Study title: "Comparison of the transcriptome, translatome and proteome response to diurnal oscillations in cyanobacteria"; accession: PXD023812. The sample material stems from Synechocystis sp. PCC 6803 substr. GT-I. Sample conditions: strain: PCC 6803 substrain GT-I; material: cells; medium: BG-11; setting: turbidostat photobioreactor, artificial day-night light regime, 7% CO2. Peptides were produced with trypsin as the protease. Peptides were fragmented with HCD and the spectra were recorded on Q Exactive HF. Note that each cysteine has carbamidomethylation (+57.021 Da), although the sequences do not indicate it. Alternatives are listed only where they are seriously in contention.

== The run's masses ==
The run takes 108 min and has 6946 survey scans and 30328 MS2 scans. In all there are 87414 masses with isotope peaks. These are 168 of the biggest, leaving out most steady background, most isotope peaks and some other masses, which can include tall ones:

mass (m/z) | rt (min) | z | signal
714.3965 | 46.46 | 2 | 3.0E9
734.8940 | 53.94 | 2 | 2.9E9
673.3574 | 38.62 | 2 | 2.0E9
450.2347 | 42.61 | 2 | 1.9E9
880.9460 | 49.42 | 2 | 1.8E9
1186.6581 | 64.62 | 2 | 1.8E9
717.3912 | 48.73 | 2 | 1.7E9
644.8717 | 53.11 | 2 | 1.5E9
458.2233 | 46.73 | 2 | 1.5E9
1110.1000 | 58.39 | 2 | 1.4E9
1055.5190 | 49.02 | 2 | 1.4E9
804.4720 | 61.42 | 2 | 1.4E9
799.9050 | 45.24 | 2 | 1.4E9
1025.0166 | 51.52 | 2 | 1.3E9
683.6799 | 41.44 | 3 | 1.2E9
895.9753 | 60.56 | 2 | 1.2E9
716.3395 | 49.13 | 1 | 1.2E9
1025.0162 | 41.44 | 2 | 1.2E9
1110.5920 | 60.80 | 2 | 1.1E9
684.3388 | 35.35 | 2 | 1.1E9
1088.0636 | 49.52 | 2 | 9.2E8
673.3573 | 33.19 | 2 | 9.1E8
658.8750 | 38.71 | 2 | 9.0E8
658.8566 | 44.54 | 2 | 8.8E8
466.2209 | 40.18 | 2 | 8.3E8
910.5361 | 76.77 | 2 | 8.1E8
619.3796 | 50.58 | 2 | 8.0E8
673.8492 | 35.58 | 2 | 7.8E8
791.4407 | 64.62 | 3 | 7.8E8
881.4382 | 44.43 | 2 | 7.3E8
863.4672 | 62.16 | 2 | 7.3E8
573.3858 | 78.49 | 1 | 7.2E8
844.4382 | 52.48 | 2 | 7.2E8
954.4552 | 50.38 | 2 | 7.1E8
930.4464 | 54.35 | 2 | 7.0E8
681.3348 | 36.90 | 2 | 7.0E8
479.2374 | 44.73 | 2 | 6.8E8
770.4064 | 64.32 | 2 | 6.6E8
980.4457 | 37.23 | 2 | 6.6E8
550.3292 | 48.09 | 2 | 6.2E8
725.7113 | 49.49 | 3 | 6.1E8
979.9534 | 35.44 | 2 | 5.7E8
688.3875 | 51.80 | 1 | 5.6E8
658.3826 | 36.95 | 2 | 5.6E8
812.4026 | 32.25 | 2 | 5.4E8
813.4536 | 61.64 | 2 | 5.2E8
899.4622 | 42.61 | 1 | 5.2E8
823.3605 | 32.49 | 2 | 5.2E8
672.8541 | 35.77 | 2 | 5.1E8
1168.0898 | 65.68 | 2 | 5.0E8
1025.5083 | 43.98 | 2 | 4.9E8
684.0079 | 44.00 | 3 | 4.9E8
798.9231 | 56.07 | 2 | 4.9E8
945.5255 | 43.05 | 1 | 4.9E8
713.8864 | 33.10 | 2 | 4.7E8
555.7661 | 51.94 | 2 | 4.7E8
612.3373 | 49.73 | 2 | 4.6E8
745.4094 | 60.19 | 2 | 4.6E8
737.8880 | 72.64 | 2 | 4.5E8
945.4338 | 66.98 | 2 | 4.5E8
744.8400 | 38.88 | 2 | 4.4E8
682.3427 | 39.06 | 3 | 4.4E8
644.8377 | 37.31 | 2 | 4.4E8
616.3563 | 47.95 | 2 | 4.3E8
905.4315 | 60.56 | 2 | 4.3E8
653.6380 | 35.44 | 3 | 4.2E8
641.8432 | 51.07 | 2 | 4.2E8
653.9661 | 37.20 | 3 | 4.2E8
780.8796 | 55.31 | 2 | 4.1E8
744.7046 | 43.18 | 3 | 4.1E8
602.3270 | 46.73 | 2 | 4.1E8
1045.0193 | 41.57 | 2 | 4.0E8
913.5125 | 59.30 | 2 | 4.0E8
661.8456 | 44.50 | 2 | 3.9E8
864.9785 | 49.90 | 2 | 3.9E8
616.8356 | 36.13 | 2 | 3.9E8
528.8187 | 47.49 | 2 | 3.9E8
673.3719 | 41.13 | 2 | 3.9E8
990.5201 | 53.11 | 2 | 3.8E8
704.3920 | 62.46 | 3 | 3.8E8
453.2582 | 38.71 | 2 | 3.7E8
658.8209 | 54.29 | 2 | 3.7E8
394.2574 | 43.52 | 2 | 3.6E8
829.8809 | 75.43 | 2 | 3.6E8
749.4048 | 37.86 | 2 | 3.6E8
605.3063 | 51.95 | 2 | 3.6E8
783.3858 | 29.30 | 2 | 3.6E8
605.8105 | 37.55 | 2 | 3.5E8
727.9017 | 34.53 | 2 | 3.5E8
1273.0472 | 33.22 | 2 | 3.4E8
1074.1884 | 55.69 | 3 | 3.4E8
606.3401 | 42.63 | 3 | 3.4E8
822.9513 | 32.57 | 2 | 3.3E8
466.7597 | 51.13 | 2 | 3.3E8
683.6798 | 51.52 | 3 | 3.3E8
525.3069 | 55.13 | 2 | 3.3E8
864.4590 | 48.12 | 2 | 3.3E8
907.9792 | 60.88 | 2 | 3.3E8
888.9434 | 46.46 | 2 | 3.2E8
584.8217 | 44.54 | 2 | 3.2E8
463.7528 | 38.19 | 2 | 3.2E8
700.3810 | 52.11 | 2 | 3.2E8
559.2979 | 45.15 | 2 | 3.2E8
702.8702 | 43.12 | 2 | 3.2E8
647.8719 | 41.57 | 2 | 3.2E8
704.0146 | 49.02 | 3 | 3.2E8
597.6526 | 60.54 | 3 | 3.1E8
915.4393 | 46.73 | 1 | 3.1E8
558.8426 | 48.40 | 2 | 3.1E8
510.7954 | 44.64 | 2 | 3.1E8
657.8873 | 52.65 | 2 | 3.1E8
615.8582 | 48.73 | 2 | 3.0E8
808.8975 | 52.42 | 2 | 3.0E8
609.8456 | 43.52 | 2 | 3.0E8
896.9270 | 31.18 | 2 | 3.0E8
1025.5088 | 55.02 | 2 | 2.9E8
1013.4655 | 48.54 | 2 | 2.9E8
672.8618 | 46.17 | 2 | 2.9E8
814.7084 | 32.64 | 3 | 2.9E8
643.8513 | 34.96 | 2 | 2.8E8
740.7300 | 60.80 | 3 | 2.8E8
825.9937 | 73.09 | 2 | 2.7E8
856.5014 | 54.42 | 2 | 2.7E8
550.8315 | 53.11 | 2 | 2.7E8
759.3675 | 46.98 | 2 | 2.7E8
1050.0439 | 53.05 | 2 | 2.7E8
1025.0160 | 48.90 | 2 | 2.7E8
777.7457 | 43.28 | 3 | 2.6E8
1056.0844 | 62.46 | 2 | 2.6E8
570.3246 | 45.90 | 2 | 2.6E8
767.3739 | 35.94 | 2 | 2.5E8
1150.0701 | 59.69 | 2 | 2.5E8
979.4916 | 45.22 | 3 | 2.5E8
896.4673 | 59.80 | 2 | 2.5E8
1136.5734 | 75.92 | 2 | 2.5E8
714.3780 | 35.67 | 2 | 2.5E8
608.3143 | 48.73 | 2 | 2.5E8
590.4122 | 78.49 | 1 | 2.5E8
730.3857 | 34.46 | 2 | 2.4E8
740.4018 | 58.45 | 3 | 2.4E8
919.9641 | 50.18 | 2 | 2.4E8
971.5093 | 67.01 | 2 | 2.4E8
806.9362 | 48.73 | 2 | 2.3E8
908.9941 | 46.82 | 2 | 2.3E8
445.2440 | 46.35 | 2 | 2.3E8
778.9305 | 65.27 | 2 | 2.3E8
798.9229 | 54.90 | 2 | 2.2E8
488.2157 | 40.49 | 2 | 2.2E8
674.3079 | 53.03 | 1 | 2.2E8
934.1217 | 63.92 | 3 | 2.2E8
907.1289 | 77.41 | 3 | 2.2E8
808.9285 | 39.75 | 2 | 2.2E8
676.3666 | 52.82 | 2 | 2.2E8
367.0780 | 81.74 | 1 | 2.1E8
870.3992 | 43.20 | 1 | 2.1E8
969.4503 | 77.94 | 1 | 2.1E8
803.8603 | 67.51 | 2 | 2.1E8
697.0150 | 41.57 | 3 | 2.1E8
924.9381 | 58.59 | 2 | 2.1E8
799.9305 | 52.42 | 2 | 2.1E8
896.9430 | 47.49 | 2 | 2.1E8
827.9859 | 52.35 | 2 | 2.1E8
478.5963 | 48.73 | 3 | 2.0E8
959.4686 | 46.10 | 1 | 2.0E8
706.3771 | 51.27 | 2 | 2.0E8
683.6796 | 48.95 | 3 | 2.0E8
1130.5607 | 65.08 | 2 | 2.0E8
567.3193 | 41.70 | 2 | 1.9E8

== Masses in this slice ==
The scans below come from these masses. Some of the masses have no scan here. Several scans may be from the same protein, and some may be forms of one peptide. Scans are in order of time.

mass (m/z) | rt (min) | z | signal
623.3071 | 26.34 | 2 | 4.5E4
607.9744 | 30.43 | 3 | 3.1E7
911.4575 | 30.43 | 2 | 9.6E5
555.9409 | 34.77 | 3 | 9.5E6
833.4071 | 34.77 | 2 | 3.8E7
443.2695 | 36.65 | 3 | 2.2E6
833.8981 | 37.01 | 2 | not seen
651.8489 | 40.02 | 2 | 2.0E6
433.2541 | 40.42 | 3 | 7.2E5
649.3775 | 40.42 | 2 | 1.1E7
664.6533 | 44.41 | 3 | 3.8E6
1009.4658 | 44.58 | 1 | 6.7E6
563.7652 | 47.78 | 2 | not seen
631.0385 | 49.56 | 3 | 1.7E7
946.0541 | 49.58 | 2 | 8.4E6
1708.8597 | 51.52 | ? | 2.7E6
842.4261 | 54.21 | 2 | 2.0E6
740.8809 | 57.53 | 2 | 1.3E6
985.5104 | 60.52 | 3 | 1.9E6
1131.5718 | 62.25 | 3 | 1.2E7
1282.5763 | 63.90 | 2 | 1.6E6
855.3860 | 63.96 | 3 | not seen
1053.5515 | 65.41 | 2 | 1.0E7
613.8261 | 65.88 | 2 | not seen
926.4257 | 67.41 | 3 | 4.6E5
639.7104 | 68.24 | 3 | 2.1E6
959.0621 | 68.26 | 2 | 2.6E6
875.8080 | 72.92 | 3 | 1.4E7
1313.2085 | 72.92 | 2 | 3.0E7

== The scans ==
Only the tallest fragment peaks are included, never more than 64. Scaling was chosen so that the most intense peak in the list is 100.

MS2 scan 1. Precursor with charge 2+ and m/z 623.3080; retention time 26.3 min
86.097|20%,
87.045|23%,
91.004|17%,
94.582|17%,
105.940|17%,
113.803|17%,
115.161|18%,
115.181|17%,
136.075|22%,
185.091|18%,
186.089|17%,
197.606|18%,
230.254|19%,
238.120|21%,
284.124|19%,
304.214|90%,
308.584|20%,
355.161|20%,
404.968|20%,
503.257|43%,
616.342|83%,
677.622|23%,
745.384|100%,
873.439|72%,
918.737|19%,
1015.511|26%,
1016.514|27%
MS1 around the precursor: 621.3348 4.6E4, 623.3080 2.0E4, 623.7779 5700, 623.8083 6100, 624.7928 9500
Matched peaks:
503.257 → y(4)
616.342 → y(5)
745.384 → y(6)
873.439 → y(7)
1015.511 → y(9)
284.124 → b(3)-H2O
355.161 → b(4)-H2O
86.097 → Imm-L/I
1016.514 → y(9)+i
Peptide call: ETAAQEIEAQR
Certainty: 99%
Lower-ranked matches: none found

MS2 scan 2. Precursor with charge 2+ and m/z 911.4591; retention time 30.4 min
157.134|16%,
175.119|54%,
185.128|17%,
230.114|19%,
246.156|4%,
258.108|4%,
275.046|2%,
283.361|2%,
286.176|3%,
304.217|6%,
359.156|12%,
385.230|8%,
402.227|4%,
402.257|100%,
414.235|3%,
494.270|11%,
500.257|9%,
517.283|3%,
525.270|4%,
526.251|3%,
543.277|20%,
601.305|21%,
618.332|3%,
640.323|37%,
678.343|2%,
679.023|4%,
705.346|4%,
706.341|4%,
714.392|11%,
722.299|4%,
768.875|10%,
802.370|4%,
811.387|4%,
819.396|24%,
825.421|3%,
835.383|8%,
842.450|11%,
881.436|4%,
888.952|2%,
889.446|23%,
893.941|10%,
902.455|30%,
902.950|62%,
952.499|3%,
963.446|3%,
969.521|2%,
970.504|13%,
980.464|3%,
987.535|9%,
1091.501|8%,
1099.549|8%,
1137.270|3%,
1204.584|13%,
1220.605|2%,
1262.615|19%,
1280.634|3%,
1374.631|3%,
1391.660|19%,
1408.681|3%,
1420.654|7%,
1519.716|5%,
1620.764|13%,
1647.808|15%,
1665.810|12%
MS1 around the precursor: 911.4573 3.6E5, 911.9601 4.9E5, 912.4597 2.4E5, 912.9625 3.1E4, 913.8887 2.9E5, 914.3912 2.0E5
Matched peaks:
175.119 → y(1)
402.257 → y(3)
517.283 → y(4)
618.332 → y(5)
987.535 → y(8)
494.270 → y(8)^2
640.323 → y(10)^2
1408.681 → y(11)
768.875 → y(12)^2
819.396 → y(13)^2
185.128 → b(2)
286.176 → b(3)
414.235 → b(4)
543.277 → b(5)
706.341 → b(6)
835.383 → b(7)
963.446 → b(8)
1091.501 → b(9)
1204.584 → b(10)
1420.654 → b(12)
1647.808 → b(14)
385.230 → y(3)-NH3
500.257 → y(4)-NH3
601.305 → y(5)-NH3
714.392 → y(6)-NH3
842.450 → y(7)-NH3
969.521 → y(8)-H2O
970.504 → y(8)-NH3
1099.549 → y(9)-NH3
1262.615 → y(10)-NH3
1391.660 → y(11)-NH3
1519.716 → y(12)-NH3
1620.764 → y(13)-NH3
525.270 → b(5)-H2O
526.251 → b(5)-NH3
157.134 → a(2)
678.343 → a(6)
902.455 → parent-H2O^2
902.950 → parent-NH3^2
230.114 → TQ internal
258.108 → QE internal
359.156 → TQE internal
Peptide call: AITQEYEQQITDARR
Certainty: 99%
Lower-ranked matches: none found

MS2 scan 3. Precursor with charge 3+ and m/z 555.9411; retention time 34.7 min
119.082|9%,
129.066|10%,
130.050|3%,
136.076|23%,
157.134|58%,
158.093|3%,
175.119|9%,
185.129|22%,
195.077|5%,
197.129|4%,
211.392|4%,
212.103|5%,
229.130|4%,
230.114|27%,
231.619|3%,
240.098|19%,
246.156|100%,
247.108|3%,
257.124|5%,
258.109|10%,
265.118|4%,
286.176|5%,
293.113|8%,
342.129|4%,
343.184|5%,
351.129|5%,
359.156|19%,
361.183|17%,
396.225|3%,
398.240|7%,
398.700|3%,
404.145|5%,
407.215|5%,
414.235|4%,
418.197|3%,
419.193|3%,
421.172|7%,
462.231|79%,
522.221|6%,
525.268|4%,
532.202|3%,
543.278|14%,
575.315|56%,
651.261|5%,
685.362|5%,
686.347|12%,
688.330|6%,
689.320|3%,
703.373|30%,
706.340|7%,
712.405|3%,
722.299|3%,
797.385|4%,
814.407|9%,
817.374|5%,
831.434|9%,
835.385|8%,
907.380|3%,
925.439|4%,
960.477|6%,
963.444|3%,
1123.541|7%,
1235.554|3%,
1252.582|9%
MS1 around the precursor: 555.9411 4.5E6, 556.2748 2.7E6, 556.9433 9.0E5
Against scan 2, the neutral mass is about 156.10 Da lighter. The peaks in common include scan 2's b(2), b(3), b(4), b(5), b(6), b(7), b(8) and y(1). Shifted by that mass: scan 2's y(3) to 246.156 (y(2) here), y(4) to 361.183 (y(3) here), y(5) to 462.231 (y(4) here), y(8) to 831.434 (y(7) here), y(11) to 1252.582 (y(10) here).
Matched peaks:
175.119 → y(1)
246.156 → y(2)
361.183 → y(3)
462.231 → y(4)
231.619 → y(4)^2
575.315 → y(5)
703.373 → y(6)
831.434 → y(7)
960.477 → y(8)
1123.541 → y(9)
1252.582 → y(10)
185.129 → b(2)
286.176 → b(3)
414.235 → b(4)
543.278 → b(5)
706.340 → b(6)
835.385 → b(7)
963.444 → b(8)
158.093 → y(1)-NH3
229.130 → y(2)-NH3
685.362 → y(6)-H2O
686.347 → y(6)-NH3
343.184 → y(6)-H2O^2
814.407 → y(7)-NH3
407.215 → y(7)-H2O^2
1235.554 → y(10)-NH3
396.225 → b(4)-H2O
525.268 → b(5)-H2O
688.330 → b(6)-H2O
689.320 → b(6)-NH3
817.374 → b(7)-H2O
157.134 → a(2)
212.103 → TQ-H2O internal
230.114 → TQ internal
240.098 → QE-H2O internal
257.124 → QQ internal
258.109 → QE internal
265.118 → EY-CO internal
293.113 → EY internal
359.156 → TQE internal
421.172 → QEY internal
522.221 → TQEY internal
136.076 → Imm-Y
Peptide call: AITQEYEQQITDAR
Certainty: 99%
Lower-ranked matches: none found

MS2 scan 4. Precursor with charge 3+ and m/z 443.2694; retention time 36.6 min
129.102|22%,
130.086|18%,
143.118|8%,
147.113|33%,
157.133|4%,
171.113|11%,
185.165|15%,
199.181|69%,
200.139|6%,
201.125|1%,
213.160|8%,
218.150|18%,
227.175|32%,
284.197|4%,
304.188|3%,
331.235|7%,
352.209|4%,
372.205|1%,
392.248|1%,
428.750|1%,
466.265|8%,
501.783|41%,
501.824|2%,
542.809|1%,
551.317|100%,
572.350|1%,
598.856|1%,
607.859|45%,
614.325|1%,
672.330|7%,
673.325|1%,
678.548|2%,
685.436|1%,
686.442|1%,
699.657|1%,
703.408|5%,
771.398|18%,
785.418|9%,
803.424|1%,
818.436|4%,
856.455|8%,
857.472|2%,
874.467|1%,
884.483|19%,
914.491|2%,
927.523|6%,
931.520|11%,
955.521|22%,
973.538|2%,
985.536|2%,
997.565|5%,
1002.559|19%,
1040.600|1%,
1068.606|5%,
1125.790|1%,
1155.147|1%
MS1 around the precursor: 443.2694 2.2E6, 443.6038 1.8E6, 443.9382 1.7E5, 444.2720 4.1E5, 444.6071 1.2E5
Matched peaks:
147.113 → y(1)
218.150 → y(2)
331.235 → y(3)
703.408 → y(6)
352.209 → y(6)^2
818.436 → y(7)
931.520 → y(8)
466.265 → y(8)^2
1002.559 → y(9)
501.783 → y(9)^2
551.317 → y(10)^2
607.859 → y(11)^2
227.175 → b(2)
997.565 → b(9)
129.102 → y(1)-H2O
130.086 → y(1)-NH3
200.139 → y(2)-H2O
201.125 → y(2)-NH3
914.491 → y(8)-NH3
985.536 → y(9)-NH3
542.809 → y(10)-NH3^2
598.856 → y(11)-H2O^2
199.181 → a(2)
143.118 → VA-CO internal
171.113 → VA internal
185.165 → LV-CO internal
213.160 → LV internal
284.197 → LVA internal
Peptide call: ILVALDRSELAK
Certainty: 99%
Lower-ranked matches: none found

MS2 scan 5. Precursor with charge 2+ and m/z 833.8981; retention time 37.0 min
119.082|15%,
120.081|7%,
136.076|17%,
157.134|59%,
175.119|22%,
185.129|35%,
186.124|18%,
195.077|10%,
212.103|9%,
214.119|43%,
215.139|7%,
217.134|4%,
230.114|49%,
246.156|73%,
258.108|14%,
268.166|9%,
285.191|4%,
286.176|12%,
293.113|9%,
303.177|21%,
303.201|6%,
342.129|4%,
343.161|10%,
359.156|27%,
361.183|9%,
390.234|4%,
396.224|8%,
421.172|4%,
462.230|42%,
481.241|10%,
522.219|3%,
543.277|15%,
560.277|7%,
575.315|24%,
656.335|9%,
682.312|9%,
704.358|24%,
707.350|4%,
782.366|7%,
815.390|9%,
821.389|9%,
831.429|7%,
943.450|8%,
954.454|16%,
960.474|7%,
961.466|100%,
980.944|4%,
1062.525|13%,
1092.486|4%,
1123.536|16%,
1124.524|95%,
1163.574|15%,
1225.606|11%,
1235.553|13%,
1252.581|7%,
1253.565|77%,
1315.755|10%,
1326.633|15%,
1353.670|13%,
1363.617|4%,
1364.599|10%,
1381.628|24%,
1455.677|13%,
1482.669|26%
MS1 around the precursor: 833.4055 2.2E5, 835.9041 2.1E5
Compared with scan 3, this peptide measures about 0.98 Da heavier. The peaks in common include that scan's b(2), b(3), b(5), y(1), y(2), y(3), y(4) and y(5). Moved by the same mass: that scan's y(6) to 704.358, y(8) to 961.466, y(9) to 1124.524, y(10) to 1253.565.
Matched peaks:
175.119 → y(1)
246.156 → y(2)
361.183 → y(3)
462.230 → y(4)
575.315 → y(5)
704.358 → y(6)
961.466 → y(8)
1124.524 → y(9)
1253.565 → y(10)
1381.628 → y(11)
1482.669 → y(12)
185.129 → b(2)
286.176 → b(3)
543.277 → b(5)
1092.486 → b(9)
815.390 → y(7)-NH3
943.450 → y(8)-H2O
1235.553 → y(10)-H2O
1363.617 → y(11)-H2O
1364.599 → y(11)-NH3
682.312 → y(11)-H2O^2
268.166 → b(3)-H2O
396.224 → b(4)-H2O
157.134 → a(2)
212.103 → TQ-H2O internal
215.139 → IT internal
230.114 → TQ internal
258.108 → QE internal
293.113 → EY internal
359.156 → TQE internal
421.172 → QEY internal
522.219 → TQEY internal
136.076 → Imm-Y
Peptide call: AITQEYEQQ(+0.98)ITDAR
Certainty: 99%
Lower-ranked matches: none found

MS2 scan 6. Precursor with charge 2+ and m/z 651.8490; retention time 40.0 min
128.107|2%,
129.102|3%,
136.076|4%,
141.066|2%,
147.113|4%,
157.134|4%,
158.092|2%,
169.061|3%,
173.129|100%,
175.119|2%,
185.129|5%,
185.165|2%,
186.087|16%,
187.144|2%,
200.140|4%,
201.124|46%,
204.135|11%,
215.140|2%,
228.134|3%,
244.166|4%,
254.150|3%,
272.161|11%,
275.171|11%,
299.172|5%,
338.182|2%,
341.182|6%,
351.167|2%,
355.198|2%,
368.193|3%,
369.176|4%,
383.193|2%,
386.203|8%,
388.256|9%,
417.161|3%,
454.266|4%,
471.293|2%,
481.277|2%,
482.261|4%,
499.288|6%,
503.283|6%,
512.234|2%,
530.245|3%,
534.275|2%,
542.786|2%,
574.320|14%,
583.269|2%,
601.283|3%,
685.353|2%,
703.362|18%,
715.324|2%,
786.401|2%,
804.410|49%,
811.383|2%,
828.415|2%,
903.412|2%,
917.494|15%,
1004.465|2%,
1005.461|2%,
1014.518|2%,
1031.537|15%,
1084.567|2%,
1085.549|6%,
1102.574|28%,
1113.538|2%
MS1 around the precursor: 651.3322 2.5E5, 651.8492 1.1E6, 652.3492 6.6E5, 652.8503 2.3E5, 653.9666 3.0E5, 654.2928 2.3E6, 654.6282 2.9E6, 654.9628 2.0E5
Matched peaks:
147.113 → y(1)
204.135 → y(2)
275.171 → y(3)
388.256 → y(4)
503.283 → y(5)
574.320 → y(6)
703.362 → y(7)
804.410 → y(8)
917.494 → y(9)
1031.537 → y(10)
1102.574 → y(11)
201.124 → b(2)
272.161 → b(3)
386.203 → b(4)
499.288 → b(5)
129.102 → y(1)-H2O
685.353 → y(7)-H2O
786.401 → y(8)-H2O
1014.518 → y(10)-NH3
1084.567 → y(11)-H2O
1085.549 → y(11)-NH3
542.786 → y(11)-H2O^2
254.150 → b(3)-H2O
368.193 → b(4)-H2O
369.176 → b(4)-NH3
481.277 → b(5)-H2O
482.261 → b(5)-NH3
173.129 → a(2)
244.166 → a(3)
471.293 → a(5)
157.134 → IA-CO internal
158.092 → AN-CO internal
185.129 → IA internal
186.087 → AN internal
187.144 → LT-CO internal
200.140 → NL-CO internal
215.140 → LT internal
228.134 → NL internal
299.172 → IAN internal
417.161 → TEAD internal
Peptide call: SIANLTEADLAGK
Certainty: 99%
Lower-ranked matches: none found

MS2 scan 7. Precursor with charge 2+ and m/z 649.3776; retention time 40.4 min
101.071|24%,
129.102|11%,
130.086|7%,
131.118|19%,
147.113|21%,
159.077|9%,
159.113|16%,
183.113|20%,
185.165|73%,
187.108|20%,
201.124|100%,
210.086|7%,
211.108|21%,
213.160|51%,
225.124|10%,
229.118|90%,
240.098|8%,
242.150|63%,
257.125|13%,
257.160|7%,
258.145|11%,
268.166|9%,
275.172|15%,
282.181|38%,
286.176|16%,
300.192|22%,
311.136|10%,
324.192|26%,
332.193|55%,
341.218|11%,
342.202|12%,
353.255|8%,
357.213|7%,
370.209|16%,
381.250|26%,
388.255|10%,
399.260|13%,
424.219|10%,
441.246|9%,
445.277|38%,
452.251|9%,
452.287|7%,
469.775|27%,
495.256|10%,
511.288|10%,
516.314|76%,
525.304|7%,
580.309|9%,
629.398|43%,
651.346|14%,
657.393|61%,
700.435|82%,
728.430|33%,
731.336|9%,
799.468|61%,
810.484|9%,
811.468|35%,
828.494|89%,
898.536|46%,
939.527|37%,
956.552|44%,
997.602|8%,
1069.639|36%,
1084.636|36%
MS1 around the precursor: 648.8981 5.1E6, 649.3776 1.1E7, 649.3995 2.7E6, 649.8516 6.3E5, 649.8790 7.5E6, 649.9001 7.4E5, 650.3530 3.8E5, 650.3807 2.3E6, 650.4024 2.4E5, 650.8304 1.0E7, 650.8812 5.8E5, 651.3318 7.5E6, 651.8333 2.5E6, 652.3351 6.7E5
Matched peaks:
147.113 → y(1)
275.172 → y(2)
332.193 → y(3)
445.277 → y(4)
516.314 → y(5)
629.398 → y(6)
700.435 → y(7)
828.494 → y(8)
956.552 → y(9)
1069.639 → y(10)
229.118 → b(2)
342.202 → b(3)
129.102 → y(1)-H2O
130.086 → y(1)-NH3
257.160 → y(2)-H2O
258.145 → y(2)-NH3
811.468 → y(8)-NH3
939.527 → y(9)-NH3
211.108 → b(2)-H2O
324.192 → b(3)-H2O
452.251 → b(4)-H2O
580.309 → b(5)-H2O
651.346 → b(6)-H2O
201.124 → a(2)
242.150 → LQ internal
257.125 → QQ internal
341.218 → VLQ internal
370.209 → LQQ internal
441.246 → LQQA internal
101.071 → Imm-Q
Peptide call: EVLQQAIALGQK
Certainty: 99%
Lower-ranked matches: none found
Looks chimeric with: LVSVVAAPTALQK/2 at m/z 648.90, with b(2) 213.160, b(3) 300.192, y(3) 388.255, b(4) 399.260, y(6) 657.393, y(7) 728.430, y(8) 799.468, y(9) 898.536, y(10) 997.602, y(11) 1084.636

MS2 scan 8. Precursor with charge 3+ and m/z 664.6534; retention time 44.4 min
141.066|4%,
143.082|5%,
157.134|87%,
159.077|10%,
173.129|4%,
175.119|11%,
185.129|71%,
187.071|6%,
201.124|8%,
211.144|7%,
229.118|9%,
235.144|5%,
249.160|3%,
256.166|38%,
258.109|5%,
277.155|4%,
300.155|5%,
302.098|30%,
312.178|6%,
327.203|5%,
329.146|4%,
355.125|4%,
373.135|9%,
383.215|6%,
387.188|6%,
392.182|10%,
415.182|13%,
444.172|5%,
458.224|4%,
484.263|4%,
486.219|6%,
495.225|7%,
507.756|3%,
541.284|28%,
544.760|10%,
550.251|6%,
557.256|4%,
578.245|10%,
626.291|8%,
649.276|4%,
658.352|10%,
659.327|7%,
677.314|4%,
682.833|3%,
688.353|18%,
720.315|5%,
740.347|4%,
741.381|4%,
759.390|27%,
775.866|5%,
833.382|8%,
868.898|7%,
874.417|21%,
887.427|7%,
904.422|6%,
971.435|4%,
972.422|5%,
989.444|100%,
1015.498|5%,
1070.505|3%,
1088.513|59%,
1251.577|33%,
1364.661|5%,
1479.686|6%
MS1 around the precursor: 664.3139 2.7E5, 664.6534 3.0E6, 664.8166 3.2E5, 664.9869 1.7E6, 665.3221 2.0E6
Matched peaks:
175.119 → y(1)
312.178 → y(2)
383.215 → y(3)
484.263 → y(4)
541.284 → y(5)
688.353 → y(6)
759.390 → y(7)
874.417 → y(8)
989.444 → y(9)
495.225 → y(9)^2
1088.513 → y(10)
544.760 → y(10)^2
1251.577 → y(11)
626.291 → y(11)^2
1364.661 → y(12)
682.833 → y(12)^2
1479.686 → y(13)
740.347 → y(13)^2
775.866 → y(14)^2
833.382 → y(15)^2
868.898 → y(16)^2
904.422 → y(17)^2
185.129 → b(2)
256.166 → b(3)
327.203 → b(4)
741.381 → b(8)
971.435 → y(9)-H2O
972.422 → y(9)-NH3
486.219 → y(9)-H2O^2
1070.505 → y(10)-H2O
157.134 → a(2)
141.066 → GT-H2O internal
143.082 → AA internal
159.077 → GT internal
187.071 → AN(+0.98) internal
201.124 → DL-CO internal
229.118 → DL internal
249.160 → LY-CO internal
258.109 → AAN(+0.98) internal
277.155 → LY internal
300.155 → ADL internal
302.098 → N(+0.98)AD internal
329.146 → AAN(+0.98)A internal
373.135 → AN(+0.98)AD internal
392.182 → DLY internal
415.182 → N(+0.98)ADL internal
Peptide call: ALAAN(+0.98)ADLYVN(+0.98)DAFGTAHR
Certainty: 99%
Lower-ranked matches: none found

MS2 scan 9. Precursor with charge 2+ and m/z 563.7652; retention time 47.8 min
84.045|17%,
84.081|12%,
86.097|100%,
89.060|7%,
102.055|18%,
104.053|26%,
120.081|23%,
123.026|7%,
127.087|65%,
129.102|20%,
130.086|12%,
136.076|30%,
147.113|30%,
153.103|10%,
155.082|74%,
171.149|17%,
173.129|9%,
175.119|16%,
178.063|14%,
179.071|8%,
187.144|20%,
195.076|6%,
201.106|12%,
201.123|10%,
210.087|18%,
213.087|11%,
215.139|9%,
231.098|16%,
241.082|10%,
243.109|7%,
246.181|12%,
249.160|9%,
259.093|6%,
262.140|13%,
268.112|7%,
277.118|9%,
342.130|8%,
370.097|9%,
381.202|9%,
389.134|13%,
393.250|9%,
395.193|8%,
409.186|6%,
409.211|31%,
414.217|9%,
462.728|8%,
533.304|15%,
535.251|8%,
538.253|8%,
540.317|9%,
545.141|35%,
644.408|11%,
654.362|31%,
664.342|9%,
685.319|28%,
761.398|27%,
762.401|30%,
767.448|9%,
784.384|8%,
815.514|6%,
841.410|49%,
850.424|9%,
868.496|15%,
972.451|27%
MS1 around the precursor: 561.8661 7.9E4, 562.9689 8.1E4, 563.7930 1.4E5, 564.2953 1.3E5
Matched peaks:
147.113 → y(1)
262.140 → y(2)
409.211 → y(3)
538.253 → y(4)
685.319 → y(5)
784.384 → y(6)
841.410 → y(7)
972.451 → y(8)
535.251 → y(9)^2
155.082 → b(2)
129.102 → y(1)-H2O
130.086 → y(1)-NH3
268.112 → b(3)-H2O
127.087 → a(2)
84.045 → Imm-E-H2O
84.081 → Imm-K-NH3
102.055 → Imm-E
104.053 → Imm-M
120.081 → Imm-F
Peptide call: GPMGVFEFDK
Certainty: 99%
Lower-ranked matches: none found

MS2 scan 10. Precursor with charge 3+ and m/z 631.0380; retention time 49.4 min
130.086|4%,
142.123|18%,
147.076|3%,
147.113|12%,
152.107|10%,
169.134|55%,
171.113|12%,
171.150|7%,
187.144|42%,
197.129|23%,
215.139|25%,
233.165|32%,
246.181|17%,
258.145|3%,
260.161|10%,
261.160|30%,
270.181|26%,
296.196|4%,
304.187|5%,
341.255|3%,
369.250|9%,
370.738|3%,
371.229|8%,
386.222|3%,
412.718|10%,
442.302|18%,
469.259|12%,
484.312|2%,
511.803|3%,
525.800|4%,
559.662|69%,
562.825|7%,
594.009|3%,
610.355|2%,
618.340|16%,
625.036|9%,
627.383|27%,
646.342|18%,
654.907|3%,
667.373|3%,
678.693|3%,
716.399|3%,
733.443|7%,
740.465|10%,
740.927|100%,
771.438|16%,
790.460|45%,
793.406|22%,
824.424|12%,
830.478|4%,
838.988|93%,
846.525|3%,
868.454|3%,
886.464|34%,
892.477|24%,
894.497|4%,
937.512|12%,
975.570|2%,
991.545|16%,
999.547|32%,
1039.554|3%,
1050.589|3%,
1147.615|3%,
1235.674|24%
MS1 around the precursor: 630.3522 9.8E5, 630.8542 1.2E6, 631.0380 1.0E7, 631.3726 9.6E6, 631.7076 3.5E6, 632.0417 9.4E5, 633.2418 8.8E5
Matched peaks:
147.113 → y(1)
246.181 → y(2)
442.302 → y(4)
627.383 → y(6)
740.465 → y(7)
370.738 → y(7)^2
654.907 → y(12)^2
740.927 → y(14)^2
790.460 → y(15)^2
838.988 → y(16)^2
559.662 → y(16)^3
215.139 → b(2)
130.086 → y(1)-NH3
610.355 → y(6)-NH3
830.478 → y(16)-NH3^2
197.129 → b(2)-H2O
716.399 → b(14)-H2O^2
187.144 → a(2)
625.036 → parent-H2O^3
296.196 → PVV internal
Peptide call: LTPVGDRLGELLGQPVVK
Certainty: 99%
Lower-ranked matches: none found
Looks chimeric with: GLVVVFPESVSK/2 at m/z 630.86, with b(2) 171.113, b(3) 270.181, b(4) 369.250, y(6) 646.342, y(7) 793.406, y(8) 892.477, y(9) 991.545

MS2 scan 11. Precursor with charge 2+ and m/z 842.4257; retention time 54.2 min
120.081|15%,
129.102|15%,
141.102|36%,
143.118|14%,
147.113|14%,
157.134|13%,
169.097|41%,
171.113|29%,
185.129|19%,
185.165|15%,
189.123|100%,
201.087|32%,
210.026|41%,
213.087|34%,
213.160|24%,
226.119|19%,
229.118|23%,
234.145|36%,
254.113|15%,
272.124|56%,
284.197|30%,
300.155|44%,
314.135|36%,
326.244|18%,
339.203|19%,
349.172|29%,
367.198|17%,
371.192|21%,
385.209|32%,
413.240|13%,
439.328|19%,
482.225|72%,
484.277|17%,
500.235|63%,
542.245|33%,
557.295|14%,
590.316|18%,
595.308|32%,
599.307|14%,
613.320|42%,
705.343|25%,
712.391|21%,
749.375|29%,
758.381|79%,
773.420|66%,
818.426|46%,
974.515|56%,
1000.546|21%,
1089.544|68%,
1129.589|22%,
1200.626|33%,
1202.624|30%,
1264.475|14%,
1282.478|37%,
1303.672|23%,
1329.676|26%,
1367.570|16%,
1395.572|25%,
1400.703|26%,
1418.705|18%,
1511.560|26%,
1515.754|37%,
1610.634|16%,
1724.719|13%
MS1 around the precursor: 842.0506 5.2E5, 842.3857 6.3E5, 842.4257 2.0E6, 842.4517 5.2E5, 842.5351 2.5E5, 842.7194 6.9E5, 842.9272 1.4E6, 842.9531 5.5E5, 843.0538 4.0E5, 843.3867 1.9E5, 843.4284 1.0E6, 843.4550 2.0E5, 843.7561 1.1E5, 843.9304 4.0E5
Matched peaks:
147.113 → y(1)
234.145 → y(2)
349.172 → y(3)
590.316 → y(5)
705.343 → y(6)
818.426 → y(7)
974.515 → y(9)
1089.544 → y(10)
1202.624 → y(11)
1303.672 → y(12)
1418.705 → y(13)
1515.754 → y(14)
758.381 → y(14)^2
169.097 → b(2)
482.225 → b(5)
595.308 → b(6)
129.102 → y(1)-H2O
1400.703 → y(13)-H2O
749.375 → y(14)-H2O^2
141.102 → a(2)
272.124 → DGV internal
314.135 → PDT internal
385.209 → LDGV internal
542.245 → PDTLD internal
Peptide call: PAPDTLDGVLDQIDSK
Certainty: 99%
Lower-ranked matches: none found

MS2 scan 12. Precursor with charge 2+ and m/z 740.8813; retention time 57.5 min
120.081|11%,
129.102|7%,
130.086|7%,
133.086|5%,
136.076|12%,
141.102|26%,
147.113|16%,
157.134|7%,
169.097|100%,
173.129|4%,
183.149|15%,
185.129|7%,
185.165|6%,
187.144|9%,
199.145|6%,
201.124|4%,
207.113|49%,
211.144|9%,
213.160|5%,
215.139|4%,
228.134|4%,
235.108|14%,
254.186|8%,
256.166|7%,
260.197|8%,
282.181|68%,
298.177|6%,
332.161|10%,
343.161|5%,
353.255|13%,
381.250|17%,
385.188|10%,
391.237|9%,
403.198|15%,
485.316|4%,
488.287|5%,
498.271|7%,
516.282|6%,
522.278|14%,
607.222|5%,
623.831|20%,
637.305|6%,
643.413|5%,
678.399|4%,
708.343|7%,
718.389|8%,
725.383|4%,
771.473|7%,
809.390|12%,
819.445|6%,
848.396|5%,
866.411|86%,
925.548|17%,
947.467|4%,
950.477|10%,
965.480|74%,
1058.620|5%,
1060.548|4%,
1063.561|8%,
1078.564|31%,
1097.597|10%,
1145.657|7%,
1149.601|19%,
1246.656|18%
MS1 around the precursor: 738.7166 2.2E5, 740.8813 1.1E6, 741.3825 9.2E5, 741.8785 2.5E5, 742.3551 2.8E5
Matched peaks:
147.113 → y(1)
260.197 → y(2)
391.237 → y(3)
522.278 → y(4)
637.305 → y(5)
708.343 → y(6)
809.390 → y(7)
866.411 → y(8)
965.480 → y(9)
1078.564 → y(10)
1149.601 → y(11)
1246.656 → y(12)
623.831 → y(12)^2
235.108 → b(2)
332.161 → b(3)
403.198 → b(4)
516.282 → b(5)
129.102 → y(1)-H2O
130.086 → y(1)-NH3
848.396 → y(8)-H2O
947.467 → y(9)-H2O
1060.548 → y(10)-H2O
385.188 → b(4)-H2O
498.271 → b(5)-H2O
207.113 → a(2)
488.287 → a(5)
141.102 → PA-CO internal
157.134 → AI-CO internal
169.097 → PA internal
185.129 → AI internal
185.165 → IV-CO internal
213.160 → IV internal
282.181 → PAI internal
381.250 → PAIV internal
120.081 → Imm-F
Peptide call: SFPAIVGTADMMLK
Certainty: 99%
Lower-ranked matches: none found
Looks chimeric with: ETYNSLGVPISSTVQAIQAIK/3 at m/z 740.40, with y(6) 643.413, y(7) 771.473, y(10) 1058.620, y(11) 1145.657

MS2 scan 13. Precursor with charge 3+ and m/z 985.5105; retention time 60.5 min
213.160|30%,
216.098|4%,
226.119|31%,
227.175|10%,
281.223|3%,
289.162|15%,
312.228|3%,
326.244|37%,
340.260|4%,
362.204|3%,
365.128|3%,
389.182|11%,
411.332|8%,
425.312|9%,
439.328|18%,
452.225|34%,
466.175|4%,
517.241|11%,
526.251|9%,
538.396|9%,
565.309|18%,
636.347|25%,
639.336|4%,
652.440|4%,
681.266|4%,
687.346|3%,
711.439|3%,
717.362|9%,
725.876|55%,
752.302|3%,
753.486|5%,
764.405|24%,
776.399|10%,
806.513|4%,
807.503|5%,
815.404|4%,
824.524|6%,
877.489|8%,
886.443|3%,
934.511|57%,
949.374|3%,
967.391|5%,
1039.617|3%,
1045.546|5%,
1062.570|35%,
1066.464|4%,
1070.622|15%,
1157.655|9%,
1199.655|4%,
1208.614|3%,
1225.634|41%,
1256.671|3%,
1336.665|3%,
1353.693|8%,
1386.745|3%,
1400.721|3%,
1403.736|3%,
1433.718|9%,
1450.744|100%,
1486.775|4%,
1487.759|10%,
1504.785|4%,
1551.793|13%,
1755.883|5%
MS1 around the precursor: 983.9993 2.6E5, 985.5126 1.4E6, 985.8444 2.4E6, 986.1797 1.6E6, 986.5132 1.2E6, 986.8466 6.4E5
Matched peaks:
289.162 → y(2)
452.225 → y(3)
565.309 → y(4)
636.347 → y(5)
764.405 → y(6)
877.489 → y(7)
934.511 → y(8)
1062.570 → y(9)
1225.634 → y(10)
1353.693 → y(11)
1450.744 → y(12)
725.876 → y(12)^2
1551.793 → y(13)
776.399 → y(13)^2
1755.883 → y(15)
213.160 → b(2)
326.244 → b(3)
439.328 → b(4)
538.396 → b(5)
652.440 → b(6)
753.486 → b(7)
824.524 → b(8)
1039.617 → b(10)
1199.655 → b(11)
1256.671 → b(12)
1403.736 → b(13)
1504.785 → b(14)
1045.546 → y(9)-NH3
1208.614 → y(10)-NH3
1336.665 → y(11)-NH3
1433.718 → y(12)-NH3
717.362 → y(12)-NH3^2
806.513 → b(8)-H2O
807.503 → b(8)-NH3
1486.775 → b(14)-H2O
1487.759 → b(14)-NH3
411.332 → a(4)
216.098 → NT internal
226.119 → PQ internal
227.175 → LL internal
340.260 → LLI internal
365.128 → CGF internal
389.182 → PQY internal
466.175 → CGFT internal
517.241 → PQYQ internal
687.346 → PQYQGL internal
Peptide call: VLLIVNTASQCGFTPQYQGLQALYNR
Certainty: 99%
Lower-ranked matches: none found

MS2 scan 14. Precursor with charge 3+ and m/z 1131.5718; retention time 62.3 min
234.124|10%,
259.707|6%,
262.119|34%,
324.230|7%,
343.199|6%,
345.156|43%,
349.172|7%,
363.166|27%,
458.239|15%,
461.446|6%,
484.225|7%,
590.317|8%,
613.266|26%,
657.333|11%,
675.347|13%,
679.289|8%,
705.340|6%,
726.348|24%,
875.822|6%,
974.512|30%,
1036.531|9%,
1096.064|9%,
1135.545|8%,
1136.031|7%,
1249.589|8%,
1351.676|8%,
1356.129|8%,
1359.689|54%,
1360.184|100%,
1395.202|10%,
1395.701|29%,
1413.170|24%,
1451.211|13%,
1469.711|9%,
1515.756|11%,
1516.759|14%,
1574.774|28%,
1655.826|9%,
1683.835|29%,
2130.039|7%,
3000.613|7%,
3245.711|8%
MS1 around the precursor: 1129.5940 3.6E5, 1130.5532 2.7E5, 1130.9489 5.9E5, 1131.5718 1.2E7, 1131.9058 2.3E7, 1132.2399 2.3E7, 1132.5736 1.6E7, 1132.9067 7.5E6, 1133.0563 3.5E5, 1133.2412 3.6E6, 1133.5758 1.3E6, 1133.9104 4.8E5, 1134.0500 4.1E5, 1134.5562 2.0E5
Against scan 11, this peptide measures about 1708.86 Da heavier. The peaks in common include scan 11's y(3), y(5), y(6), y(9) and y(14).
Matched peaks:
349.172 → y(3)
590.317 → y(5)
705.340 → y(6)
974.512 → y(9)
1515.756 → y(14)
1683.835 → y(16)
1359.689 → y(25)^2
1395.202 → y(26)^2
262.119 → b(2)
363.166 → b(3)
675.347 → b(6)
345.156 → b(3)-H2O
458.239 → b(4)-H2O
657.333 → b(6)-H2O
234.124 → a(2)
343.199 → TLQ internal
1360.184 → y(25)^2+i
1395.701 → y(26)^2+i
1516.759 → y(14)+i
Peptide call: NFTLQAPNLGFYNTKPAPDTLDGVLDQIDSK
Certainty: 90%
Lower-ranked matches: none found

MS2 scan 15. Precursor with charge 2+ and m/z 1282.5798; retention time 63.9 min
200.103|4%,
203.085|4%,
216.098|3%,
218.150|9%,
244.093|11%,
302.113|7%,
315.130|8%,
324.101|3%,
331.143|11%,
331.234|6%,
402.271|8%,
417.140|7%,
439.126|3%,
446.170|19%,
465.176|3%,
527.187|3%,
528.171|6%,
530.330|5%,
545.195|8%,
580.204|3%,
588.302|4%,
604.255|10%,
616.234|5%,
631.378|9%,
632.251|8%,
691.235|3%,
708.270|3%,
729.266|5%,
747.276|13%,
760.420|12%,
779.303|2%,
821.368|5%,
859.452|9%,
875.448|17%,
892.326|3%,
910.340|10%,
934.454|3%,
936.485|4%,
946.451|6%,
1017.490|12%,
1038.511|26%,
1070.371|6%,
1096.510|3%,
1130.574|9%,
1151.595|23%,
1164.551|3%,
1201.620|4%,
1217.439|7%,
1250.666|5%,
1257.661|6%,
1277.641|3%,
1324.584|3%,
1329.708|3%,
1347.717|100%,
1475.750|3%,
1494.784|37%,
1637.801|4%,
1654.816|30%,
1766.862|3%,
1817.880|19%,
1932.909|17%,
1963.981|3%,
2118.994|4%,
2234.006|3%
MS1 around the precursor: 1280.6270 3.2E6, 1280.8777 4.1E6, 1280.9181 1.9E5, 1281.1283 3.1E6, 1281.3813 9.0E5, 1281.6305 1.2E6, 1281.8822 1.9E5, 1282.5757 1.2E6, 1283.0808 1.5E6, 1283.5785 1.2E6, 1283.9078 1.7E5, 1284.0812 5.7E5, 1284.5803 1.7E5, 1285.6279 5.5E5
Matched peaks:
218.150 → y(2)
331.234 → y(3)
402.271 → y(4)
530.330 → y(5)
631.378 → y(6)
760.420 → y(7)
875.448 → y(8)
1038.511 → y(9)
1151.595 → y(10)
1250.666 → y(11)
1347.717 → y(12)
1494.784 → y(13)
1654.816 → y(14)
1817.880 → y(15)
1932.909 → y(16)
2118.994 → y(17)
2234.006 → y(18)
203.085 → b(2)
331.143 → b(3)
446.170 → b(4)
632.251 → b(5)
747.276 → b(6)
910.340 → b(7)
1070.371 → b(8)
1217.439 → b(9)
1329.708 → y(12)-H2O
1637.801 → y(14)-NH3
729.266 → b(6)-H2O
892.326 → b(7)-H2O
604.255 → a(5)
200.103 → AQ internal
216.098 → QD-CO internal
244.093 → QD internal
302.113 → DW internal
315.130 → AQD internal
324.101 → YC internal
417.140 → DWD internal
439.126 → DYC internal
465.176 → WDY internal
545.195 → QDWD internal
580.204 → DWDY internal
588.302 → PVLYD internal
Peptide call: MAQDWDYCFPVLYDETQAIAK
Certainty: 99%
Lower-ranked matches: none found

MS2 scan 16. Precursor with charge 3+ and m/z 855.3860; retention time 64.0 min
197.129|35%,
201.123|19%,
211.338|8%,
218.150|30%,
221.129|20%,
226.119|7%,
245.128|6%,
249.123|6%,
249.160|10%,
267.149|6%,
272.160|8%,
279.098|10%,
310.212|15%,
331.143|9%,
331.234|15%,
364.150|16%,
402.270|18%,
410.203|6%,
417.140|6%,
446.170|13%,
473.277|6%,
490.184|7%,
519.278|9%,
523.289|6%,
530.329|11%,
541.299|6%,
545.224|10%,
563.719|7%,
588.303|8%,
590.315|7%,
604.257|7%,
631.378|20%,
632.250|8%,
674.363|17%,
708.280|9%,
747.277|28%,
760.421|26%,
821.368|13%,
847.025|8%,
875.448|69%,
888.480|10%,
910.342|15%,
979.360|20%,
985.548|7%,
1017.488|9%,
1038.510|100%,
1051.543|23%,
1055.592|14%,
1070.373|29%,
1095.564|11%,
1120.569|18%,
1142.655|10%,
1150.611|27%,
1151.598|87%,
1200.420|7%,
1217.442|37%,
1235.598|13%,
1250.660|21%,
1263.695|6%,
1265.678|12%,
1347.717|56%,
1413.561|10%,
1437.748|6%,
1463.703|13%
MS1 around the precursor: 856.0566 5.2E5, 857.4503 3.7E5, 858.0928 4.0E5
Same neutral mass as scan 15, in a different charge state and at about the same time. Shared peaks include scan 15's y(5), y(6), y(7), y(8), y(9), y(10), y(11) and y(12).
Matched peaks:
218.150 → y(2)
331.234 → y(3)
402.270 → y(4)
530.329 → y(5)
631.378 → y(6)
760.421 → y(7)
875.448 → y(8)
1038.510 → y(9)
1151.598 → y(10)
1250.660 → y(11)
1347.717 → y(12)
674.363 → y(12)^2
331.143 → b(3)
446.170 → b(4)
632.250 → b(5)
747.277 → b(6)
910.342 → b(7)
1070.373 → b(8)
1217.442 → b(9)
1413.561 → b(11)
201.123 → y(2)-NH3
1200.420 → b(9)-NH3
604.257 → a(5)
197.129 → PV internal
245.128 → FP internal
279.098 → DY internal
310.212 → PVL internal
417.140 → DWD internal
473.277 → PVLY internal
588.303 → PVLYD internal
Peptide call: MAQDWDYCFPVLYDETQAIAK
Certainty: 99%
Lower-ranked matches: none found

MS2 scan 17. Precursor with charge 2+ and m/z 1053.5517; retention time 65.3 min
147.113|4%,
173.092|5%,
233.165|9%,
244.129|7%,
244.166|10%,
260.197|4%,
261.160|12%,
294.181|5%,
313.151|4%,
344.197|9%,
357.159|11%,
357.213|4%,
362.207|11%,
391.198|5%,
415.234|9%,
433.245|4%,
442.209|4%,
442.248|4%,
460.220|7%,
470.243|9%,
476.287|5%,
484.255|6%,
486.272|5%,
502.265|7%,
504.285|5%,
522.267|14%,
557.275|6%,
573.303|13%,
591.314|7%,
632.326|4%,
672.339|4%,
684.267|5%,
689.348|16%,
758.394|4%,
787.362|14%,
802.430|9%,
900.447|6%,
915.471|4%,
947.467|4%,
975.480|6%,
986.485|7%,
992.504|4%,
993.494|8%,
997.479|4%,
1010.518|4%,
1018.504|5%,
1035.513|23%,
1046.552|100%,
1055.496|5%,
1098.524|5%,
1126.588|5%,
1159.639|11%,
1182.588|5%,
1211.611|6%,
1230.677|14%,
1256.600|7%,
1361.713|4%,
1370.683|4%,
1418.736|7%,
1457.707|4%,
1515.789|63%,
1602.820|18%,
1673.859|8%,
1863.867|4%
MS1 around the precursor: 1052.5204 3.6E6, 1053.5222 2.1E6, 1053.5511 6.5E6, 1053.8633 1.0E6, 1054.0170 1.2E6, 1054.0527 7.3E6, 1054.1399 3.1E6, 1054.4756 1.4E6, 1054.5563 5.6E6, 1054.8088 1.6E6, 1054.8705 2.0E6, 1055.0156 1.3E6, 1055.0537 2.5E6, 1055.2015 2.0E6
Matched peaks:
147.113 → y(1)
260.197 → y(2)
632.326 → y(6)
689.348 → y(7)
802.430 → y(8)
1046.552 → y(10)
1159.639 → y(11)
1230.677 → y(12)
1361.713 → y(13)
1418.736 → y(14)
1515.789 → y(15)
758.394 → y(15)^2
1673.859 → y(17)
261.160 → b(2)
362.207 → b(3)
433.245 → b(4)
504.285 → b(5)
591.314 → b(6)
947.467 → b(10)
357.213 → y(3)-H2O
344.197 → b(3)-H2O
415.234 → b(4)-H2O
486.272 → b(5)-H2O
573.303 → b(6)-H2O
233.165 → a(2)
476.287 → a(5)
173.092 → TA internal
244.129 → TAA internal
313.151 → ASPG internal
357.159 → PGMA internal
470.243 → PGMAI internal
Peptide call: FLTAASPGMAIPFLGGAEDIK
Certainty: 99%
Lower-ranked matches: none found

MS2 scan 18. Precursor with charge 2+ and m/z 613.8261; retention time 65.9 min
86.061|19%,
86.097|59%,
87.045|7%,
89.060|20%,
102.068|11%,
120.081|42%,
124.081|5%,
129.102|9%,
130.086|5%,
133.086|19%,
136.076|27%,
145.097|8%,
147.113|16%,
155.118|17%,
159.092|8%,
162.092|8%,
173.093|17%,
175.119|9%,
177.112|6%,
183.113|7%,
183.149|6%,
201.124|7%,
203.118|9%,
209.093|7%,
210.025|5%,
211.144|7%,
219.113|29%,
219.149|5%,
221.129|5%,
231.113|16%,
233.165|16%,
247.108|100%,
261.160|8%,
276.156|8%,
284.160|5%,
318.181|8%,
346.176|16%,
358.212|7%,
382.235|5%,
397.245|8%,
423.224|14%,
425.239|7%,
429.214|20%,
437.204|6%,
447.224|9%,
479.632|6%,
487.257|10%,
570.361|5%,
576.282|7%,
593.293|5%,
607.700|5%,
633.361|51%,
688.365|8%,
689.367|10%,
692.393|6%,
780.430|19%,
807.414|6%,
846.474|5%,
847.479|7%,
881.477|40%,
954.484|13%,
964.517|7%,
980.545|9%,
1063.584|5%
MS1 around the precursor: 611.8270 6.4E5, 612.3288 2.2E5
Matched peaks:
147.113 → y(1)
276.156 → y(2)
423.224 → y(3)
633.361 → y(5)
780.430 → y(6)
881.477 → y(7)
980.545 → y(8)
247.108 → b(2)
346.176 → b(3)
447.224 → b(4)
129.102 → y(1)-H2O
130.086 → y(1)-NH3
429.214 → b(4)-H2O
576.282 → b(5)-H2O
162.092 → a(1)
219.113 → a(2)
318.181 → a(3)
183.113 → VT-H2O internal
183.149 → PL-CO internal
201.124 → VT internal
211.144 → PL internal
233.165 → LF-CO internal
261.160 → LF internal
358.212 → FPL internal
487.257 → PLFE internal
86.097 → Imm-L/I
120.081 → Imm-F
136.076 → Imm-Y
Peptide call: (+26.02)-YGVTFPLFEK
Certainty: 70%
Lower-ranked matches: none found

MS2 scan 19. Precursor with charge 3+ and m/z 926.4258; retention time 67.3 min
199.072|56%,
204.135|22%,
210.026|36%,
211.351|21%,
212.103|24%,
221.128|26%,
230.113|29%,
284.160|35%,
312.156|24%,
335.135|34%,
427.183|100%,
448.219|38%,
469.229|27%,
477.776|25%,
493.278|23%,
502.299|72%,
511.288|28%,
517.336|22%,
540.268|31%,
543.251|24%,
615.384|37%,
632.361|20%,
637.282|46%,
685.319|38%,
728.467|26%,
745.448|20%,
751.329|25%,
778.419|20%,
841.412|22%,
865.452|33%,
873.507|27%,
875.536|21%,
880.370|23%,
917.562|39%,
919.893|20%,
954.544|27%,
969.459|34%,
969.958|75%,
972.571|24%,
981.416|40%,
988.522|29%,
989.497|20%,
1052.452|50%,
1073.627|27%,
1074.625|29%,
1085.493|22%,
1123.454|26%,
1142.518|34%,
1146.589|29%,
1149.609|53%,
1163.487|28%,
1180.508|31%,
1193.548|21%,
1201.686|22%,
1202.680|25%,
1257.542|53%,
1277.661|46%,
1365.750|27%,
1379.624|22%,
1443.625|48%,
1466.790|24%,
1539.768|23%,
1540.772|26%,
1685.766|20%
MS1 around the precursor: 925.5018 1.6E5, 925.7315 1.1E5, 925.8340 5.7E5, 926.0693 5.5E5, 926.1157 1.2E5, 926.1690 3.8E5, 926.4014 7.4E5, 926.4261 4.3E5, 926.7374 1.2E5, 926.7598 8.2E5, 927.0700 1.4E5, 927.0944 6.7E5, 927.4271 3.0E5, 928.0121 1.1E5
Matched peaks:
685.319 → y(5)
841.412 → y(7)
1085.493 → y(9)
543.251 → y(9)^2
1142.518 → y(10)
1257.542 → y(11)
1443.625 → y(12)
1193.548 → y(11)-CH4SO
1379.624 → y(12)-CH4SO
221.128 → a(2)
Peptide call: TFQDALAGCGTVIWN(+0.98)GPM(+15.99)GVFEFDK
Certainty: 90%
Lower-ranked matches: none found

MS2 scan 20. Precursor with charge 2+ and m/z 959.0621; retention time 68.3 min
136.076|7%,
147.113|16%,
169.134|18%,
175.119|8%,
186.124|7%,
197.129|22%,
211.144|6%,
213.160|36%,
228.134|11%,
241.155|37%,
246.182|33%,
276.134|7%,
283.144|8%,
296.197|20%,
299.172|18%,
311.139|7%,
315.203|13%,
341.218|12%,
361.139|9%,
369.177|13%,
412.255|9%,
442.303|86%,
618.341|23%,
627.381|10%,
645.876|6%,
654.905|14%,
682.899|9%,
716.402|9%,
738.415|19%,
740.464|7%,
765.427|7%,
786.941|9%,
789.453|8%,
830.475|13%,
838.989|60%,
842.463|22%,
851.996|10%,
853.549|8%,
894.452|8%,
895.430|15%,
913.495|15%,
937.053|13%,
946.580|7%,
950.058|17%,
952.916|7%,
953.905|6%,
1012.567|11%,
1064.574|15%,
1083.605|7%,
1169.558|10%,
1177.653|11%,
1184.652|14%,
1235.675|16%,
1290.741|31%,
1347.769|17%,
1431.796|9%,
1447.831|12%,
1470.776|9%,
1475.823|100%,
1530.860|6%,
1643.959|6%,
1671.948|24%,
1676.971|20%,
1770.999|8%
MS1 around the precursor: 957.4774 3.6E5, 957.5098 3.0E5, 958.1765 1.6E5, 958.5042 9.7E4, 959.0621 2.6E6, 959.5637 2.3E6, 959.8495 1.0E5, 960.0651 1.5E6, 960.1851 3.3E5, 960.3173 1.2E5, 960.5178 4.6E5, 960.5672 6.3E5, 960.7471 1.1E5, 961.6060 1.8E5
Compared with scan 10, this peptide measures about 26.02 Da heavier. Recurring here: that scan's y(1), y(2), y(4), y(6), y(7), y(12)^2 and y(16)^2. Moved by the same mass: scan 10's b(2) to 241.155.
Matched peaks:
147.113 → y(1)
246.182 → y(2)
442.303 → y(4)
627.381 → y(6)
740.464 → y(7)
853.549 → y(8)
654.905 → y(12)^2
1676.971 → y(16)
838.989 → y(16)^2
241.155 → b(2)
765.427 → b(7)
1064.574 → b(10)
1177.653 → b(11)
1290.741 → b(12)
645.876 → b(12)^2
1347.769 → b(13)
1475.823 → b(14)
738.415 → b(14)^2
786.941 → b(15)^2
1671.948 → b(16)
1770.999 → b(17)
830.475 → y(16)-NH3^2
213.160 → a(2)
1447.831 → a(14)
1643.959 → a(16)
950.058 → parent-H2O^2
169.134 → PV-CO internal
197.129 → PV internal
296.197 → PVV internal
299.172 → LGQ internal
369.177 → PVGD internal
412.255 → LLGQ internal
Peptide call: (+26.02)-LTPVGDRLGELLGQPVVK
Certainty: 85%
Lower-ranked matches: none found

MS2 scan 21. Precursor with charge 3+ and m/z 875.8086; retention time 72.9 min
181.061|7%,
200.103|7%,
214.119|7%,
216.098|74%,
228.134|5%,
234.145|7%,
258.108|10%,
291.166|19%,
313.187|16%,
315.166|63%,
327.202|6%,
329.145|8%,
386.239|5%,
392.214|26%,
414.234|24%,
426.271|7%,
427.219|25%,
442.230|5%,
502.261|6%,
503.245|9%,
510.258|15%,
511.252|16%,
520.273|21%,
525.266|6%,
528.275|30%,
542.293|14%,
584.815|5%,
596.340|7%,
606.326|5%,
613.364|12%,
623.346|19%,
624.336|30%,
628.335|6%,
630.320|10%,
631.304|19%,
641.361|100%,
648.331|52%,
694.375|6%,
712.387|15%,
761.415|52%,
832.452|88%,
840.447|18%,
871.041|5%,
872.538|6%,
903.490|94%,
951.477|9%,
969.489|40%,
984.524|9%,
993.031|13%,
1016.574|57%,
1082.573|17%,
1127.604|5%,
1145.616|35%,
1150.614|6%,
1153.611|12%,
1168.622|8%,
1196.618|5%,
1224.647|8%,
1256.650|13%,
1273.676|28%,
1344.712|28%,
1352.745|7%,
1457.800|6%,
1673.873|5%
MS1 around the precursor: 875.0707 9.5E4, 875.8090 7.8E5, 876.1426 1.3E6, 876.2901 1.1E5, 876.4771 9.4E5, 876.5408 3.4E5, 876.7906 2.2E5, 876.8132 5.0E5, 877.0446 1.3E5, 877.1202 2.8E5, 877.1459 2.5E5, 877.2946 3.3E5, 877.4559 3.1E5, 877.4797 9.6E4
Matched peaks:
234.145 → y(2)
291.166 → y(3)
392.214 → y(4)
520.273 → y(5)
648.331 → y(6)
761.415 → y(7)
832.452 → y(8)
903.490 → y(9)
1016.574 → y(10)
1145.616 → y(11)
1273.676 → y(12)
1344.712 → y(13)
1457.800 → y(14)
1673.873 → y(16)
993.031 → y(19)^2
216.098 → b(2)
315.166 → b(3)
414.234 → b(4)
528.275 → b(5)
641.361 → b(6)
1168.622 → b(11)
1352.745 → b(13)
502.261 → y(5)-H2O
503.245 → y(5)-NH3
630.320 → y(6)-H2O
631.304 → y(6)-NH3
1127.604 → y(11)-H2O
1256.650 → y(12)-NH3
628.335 → y(12)-H2O^2
984.524 → y(19)-NH3^2
511.252 → b(5)-NH3
623.346 → b(6)-H2O
624.336 → b(6)-NH3
1150.614 → b(11)-H2O
386.239 → a(4)
613.364 → a(6)
200.103 → AQ internal
214.119 → VN internal
228.134 → QV internal
258.108 → QE internal
313.187 → VVN internal
327.202 → QVV internal
329.145 → AQE internal
426.271 → VVNI internal
427.219 → PTLD internal
442.230 → LAQE internal
Peptide call: SQVVNIPTLDTLAQELAAIQQTGSK
Certainty: 99%
Lower-ranked matches: none found

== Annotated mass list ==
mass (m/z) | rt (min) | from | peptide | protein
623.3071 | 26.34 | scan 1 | ETAAQEIEAQR | atpF2
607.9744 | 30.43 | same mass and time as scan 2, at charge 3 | AITQEYEQQITDARR | atpF2
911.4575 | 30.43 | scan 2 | AITQEYEQQITDARR | atpF2
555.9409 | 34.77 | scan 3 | AITQEYEQQITDAR | atpF2
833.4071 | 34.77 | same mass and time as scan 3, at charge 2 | AITQEYEQQITDAR | atpF2
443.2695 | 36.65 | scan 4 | ILVALDRSELAK | sll1388
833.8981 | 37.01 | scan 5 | AITQEYEQQ(+0.98)ITDAR | atpF2
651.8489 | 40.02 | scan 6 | SIANLTEADLAGK | pgk
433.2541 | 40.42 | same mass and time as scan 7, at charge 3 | EVLQQAIALGQK | sll1388
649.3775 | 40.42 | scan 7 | EVLQQAIALGQK | sll1388
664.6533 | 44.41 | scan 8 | ALAAN(+0.98)ADLYVN(+0.98)DAFGTAHR | pgk
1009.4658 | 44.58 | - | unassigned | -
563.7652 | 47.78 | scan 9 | GPMGVFEFDK | pgk
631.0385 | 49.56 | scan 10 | LTPVGDRLGELLGQPVVK | pgk
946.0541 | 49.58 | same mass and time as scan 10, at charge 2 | LTPVGDRLGELLGQPVVK | pgk
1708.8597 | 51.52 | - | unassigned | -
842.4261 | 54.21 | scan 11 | PAPDTLDGVLDQIDSK | Slr1773 protein (P72768)
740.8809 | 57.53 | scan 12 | SFPAIVGTADMMLK | ccmO
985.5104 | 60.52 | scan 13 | VLLIVNTASQCGFTPQYQGLQALYNR | gpx1
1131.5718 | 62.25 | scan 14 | NFTLQAPNLGFYNTKPAPDTLDGVLDQIDSK | Slr1773 protein (P72768)
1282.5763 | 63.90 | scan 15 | MAQDWDYCFPVLYDETQAIAK | Sll1289 protein (P73178)
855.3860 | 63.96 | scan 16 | MAQDWDYCFPVLYDETQAIAK | Sll1289 protein (P73178)
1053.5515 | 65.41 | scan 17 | FLTAASPGMAIPFLGGAEDIK | gpx1
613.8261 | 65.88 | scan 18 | (+26.02)-YGVTFPLFEK (uncertain) | gpx1, if the peptide is right
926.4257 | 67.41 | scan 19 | TFQDALAGCGTVIWN(+0.98)GPM(+15.99)GVFEFDK | pgk
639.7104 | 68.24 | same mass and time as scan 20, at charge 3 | (+26.02)-LTPVGDRLGELLGQPVVK | pgk
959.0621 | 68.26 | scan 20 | (+26.02)-LTPVGDRLGELLGQPVVK | pgk
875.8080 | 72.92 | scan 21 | SQVVNIPTLDTLAQELAAIQQTGSK | Slr1926 protein (P74478)
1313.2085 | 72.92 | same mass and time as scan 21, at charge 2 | SQVVNIPTLDTLAQELAAIQQTGSK | Slr1926 protein (P74478)

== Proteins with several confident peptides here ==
- Scans 1, 2, 3 and 5: 3 peptides of ATP synthase subunit b' (atpF2, P27183). These scans cover residues 57-71 and 104-114 of its 143 residues.
- Scans 4 and 7: 2 peptides of Universal stress protein Sll1388 (sll1388, P74148). These scans cover residues 6-29 of its 154 residues.
- Scans 6, 8, 9, 10, 19 and 20: 5 peptides of Phosphoglycerate kinase (pgk, P74421). These scans cover residues 6-18, 77-94, 137-155 and 307-331 of its 401 residues.
- Scans 11 and 14: 2 peptides of Slr1773 protein (slr1773, P72768). These scans cover residues 106-136 of its 258 residues.
- Scans 13 and 17: 2 peptides of Hydroperoxy fatty acid reductase gpx1 (gpx1, P74250). These scans cover residues 31-56 and 114-134 of its 169 residues. Scan 18 may belong here too.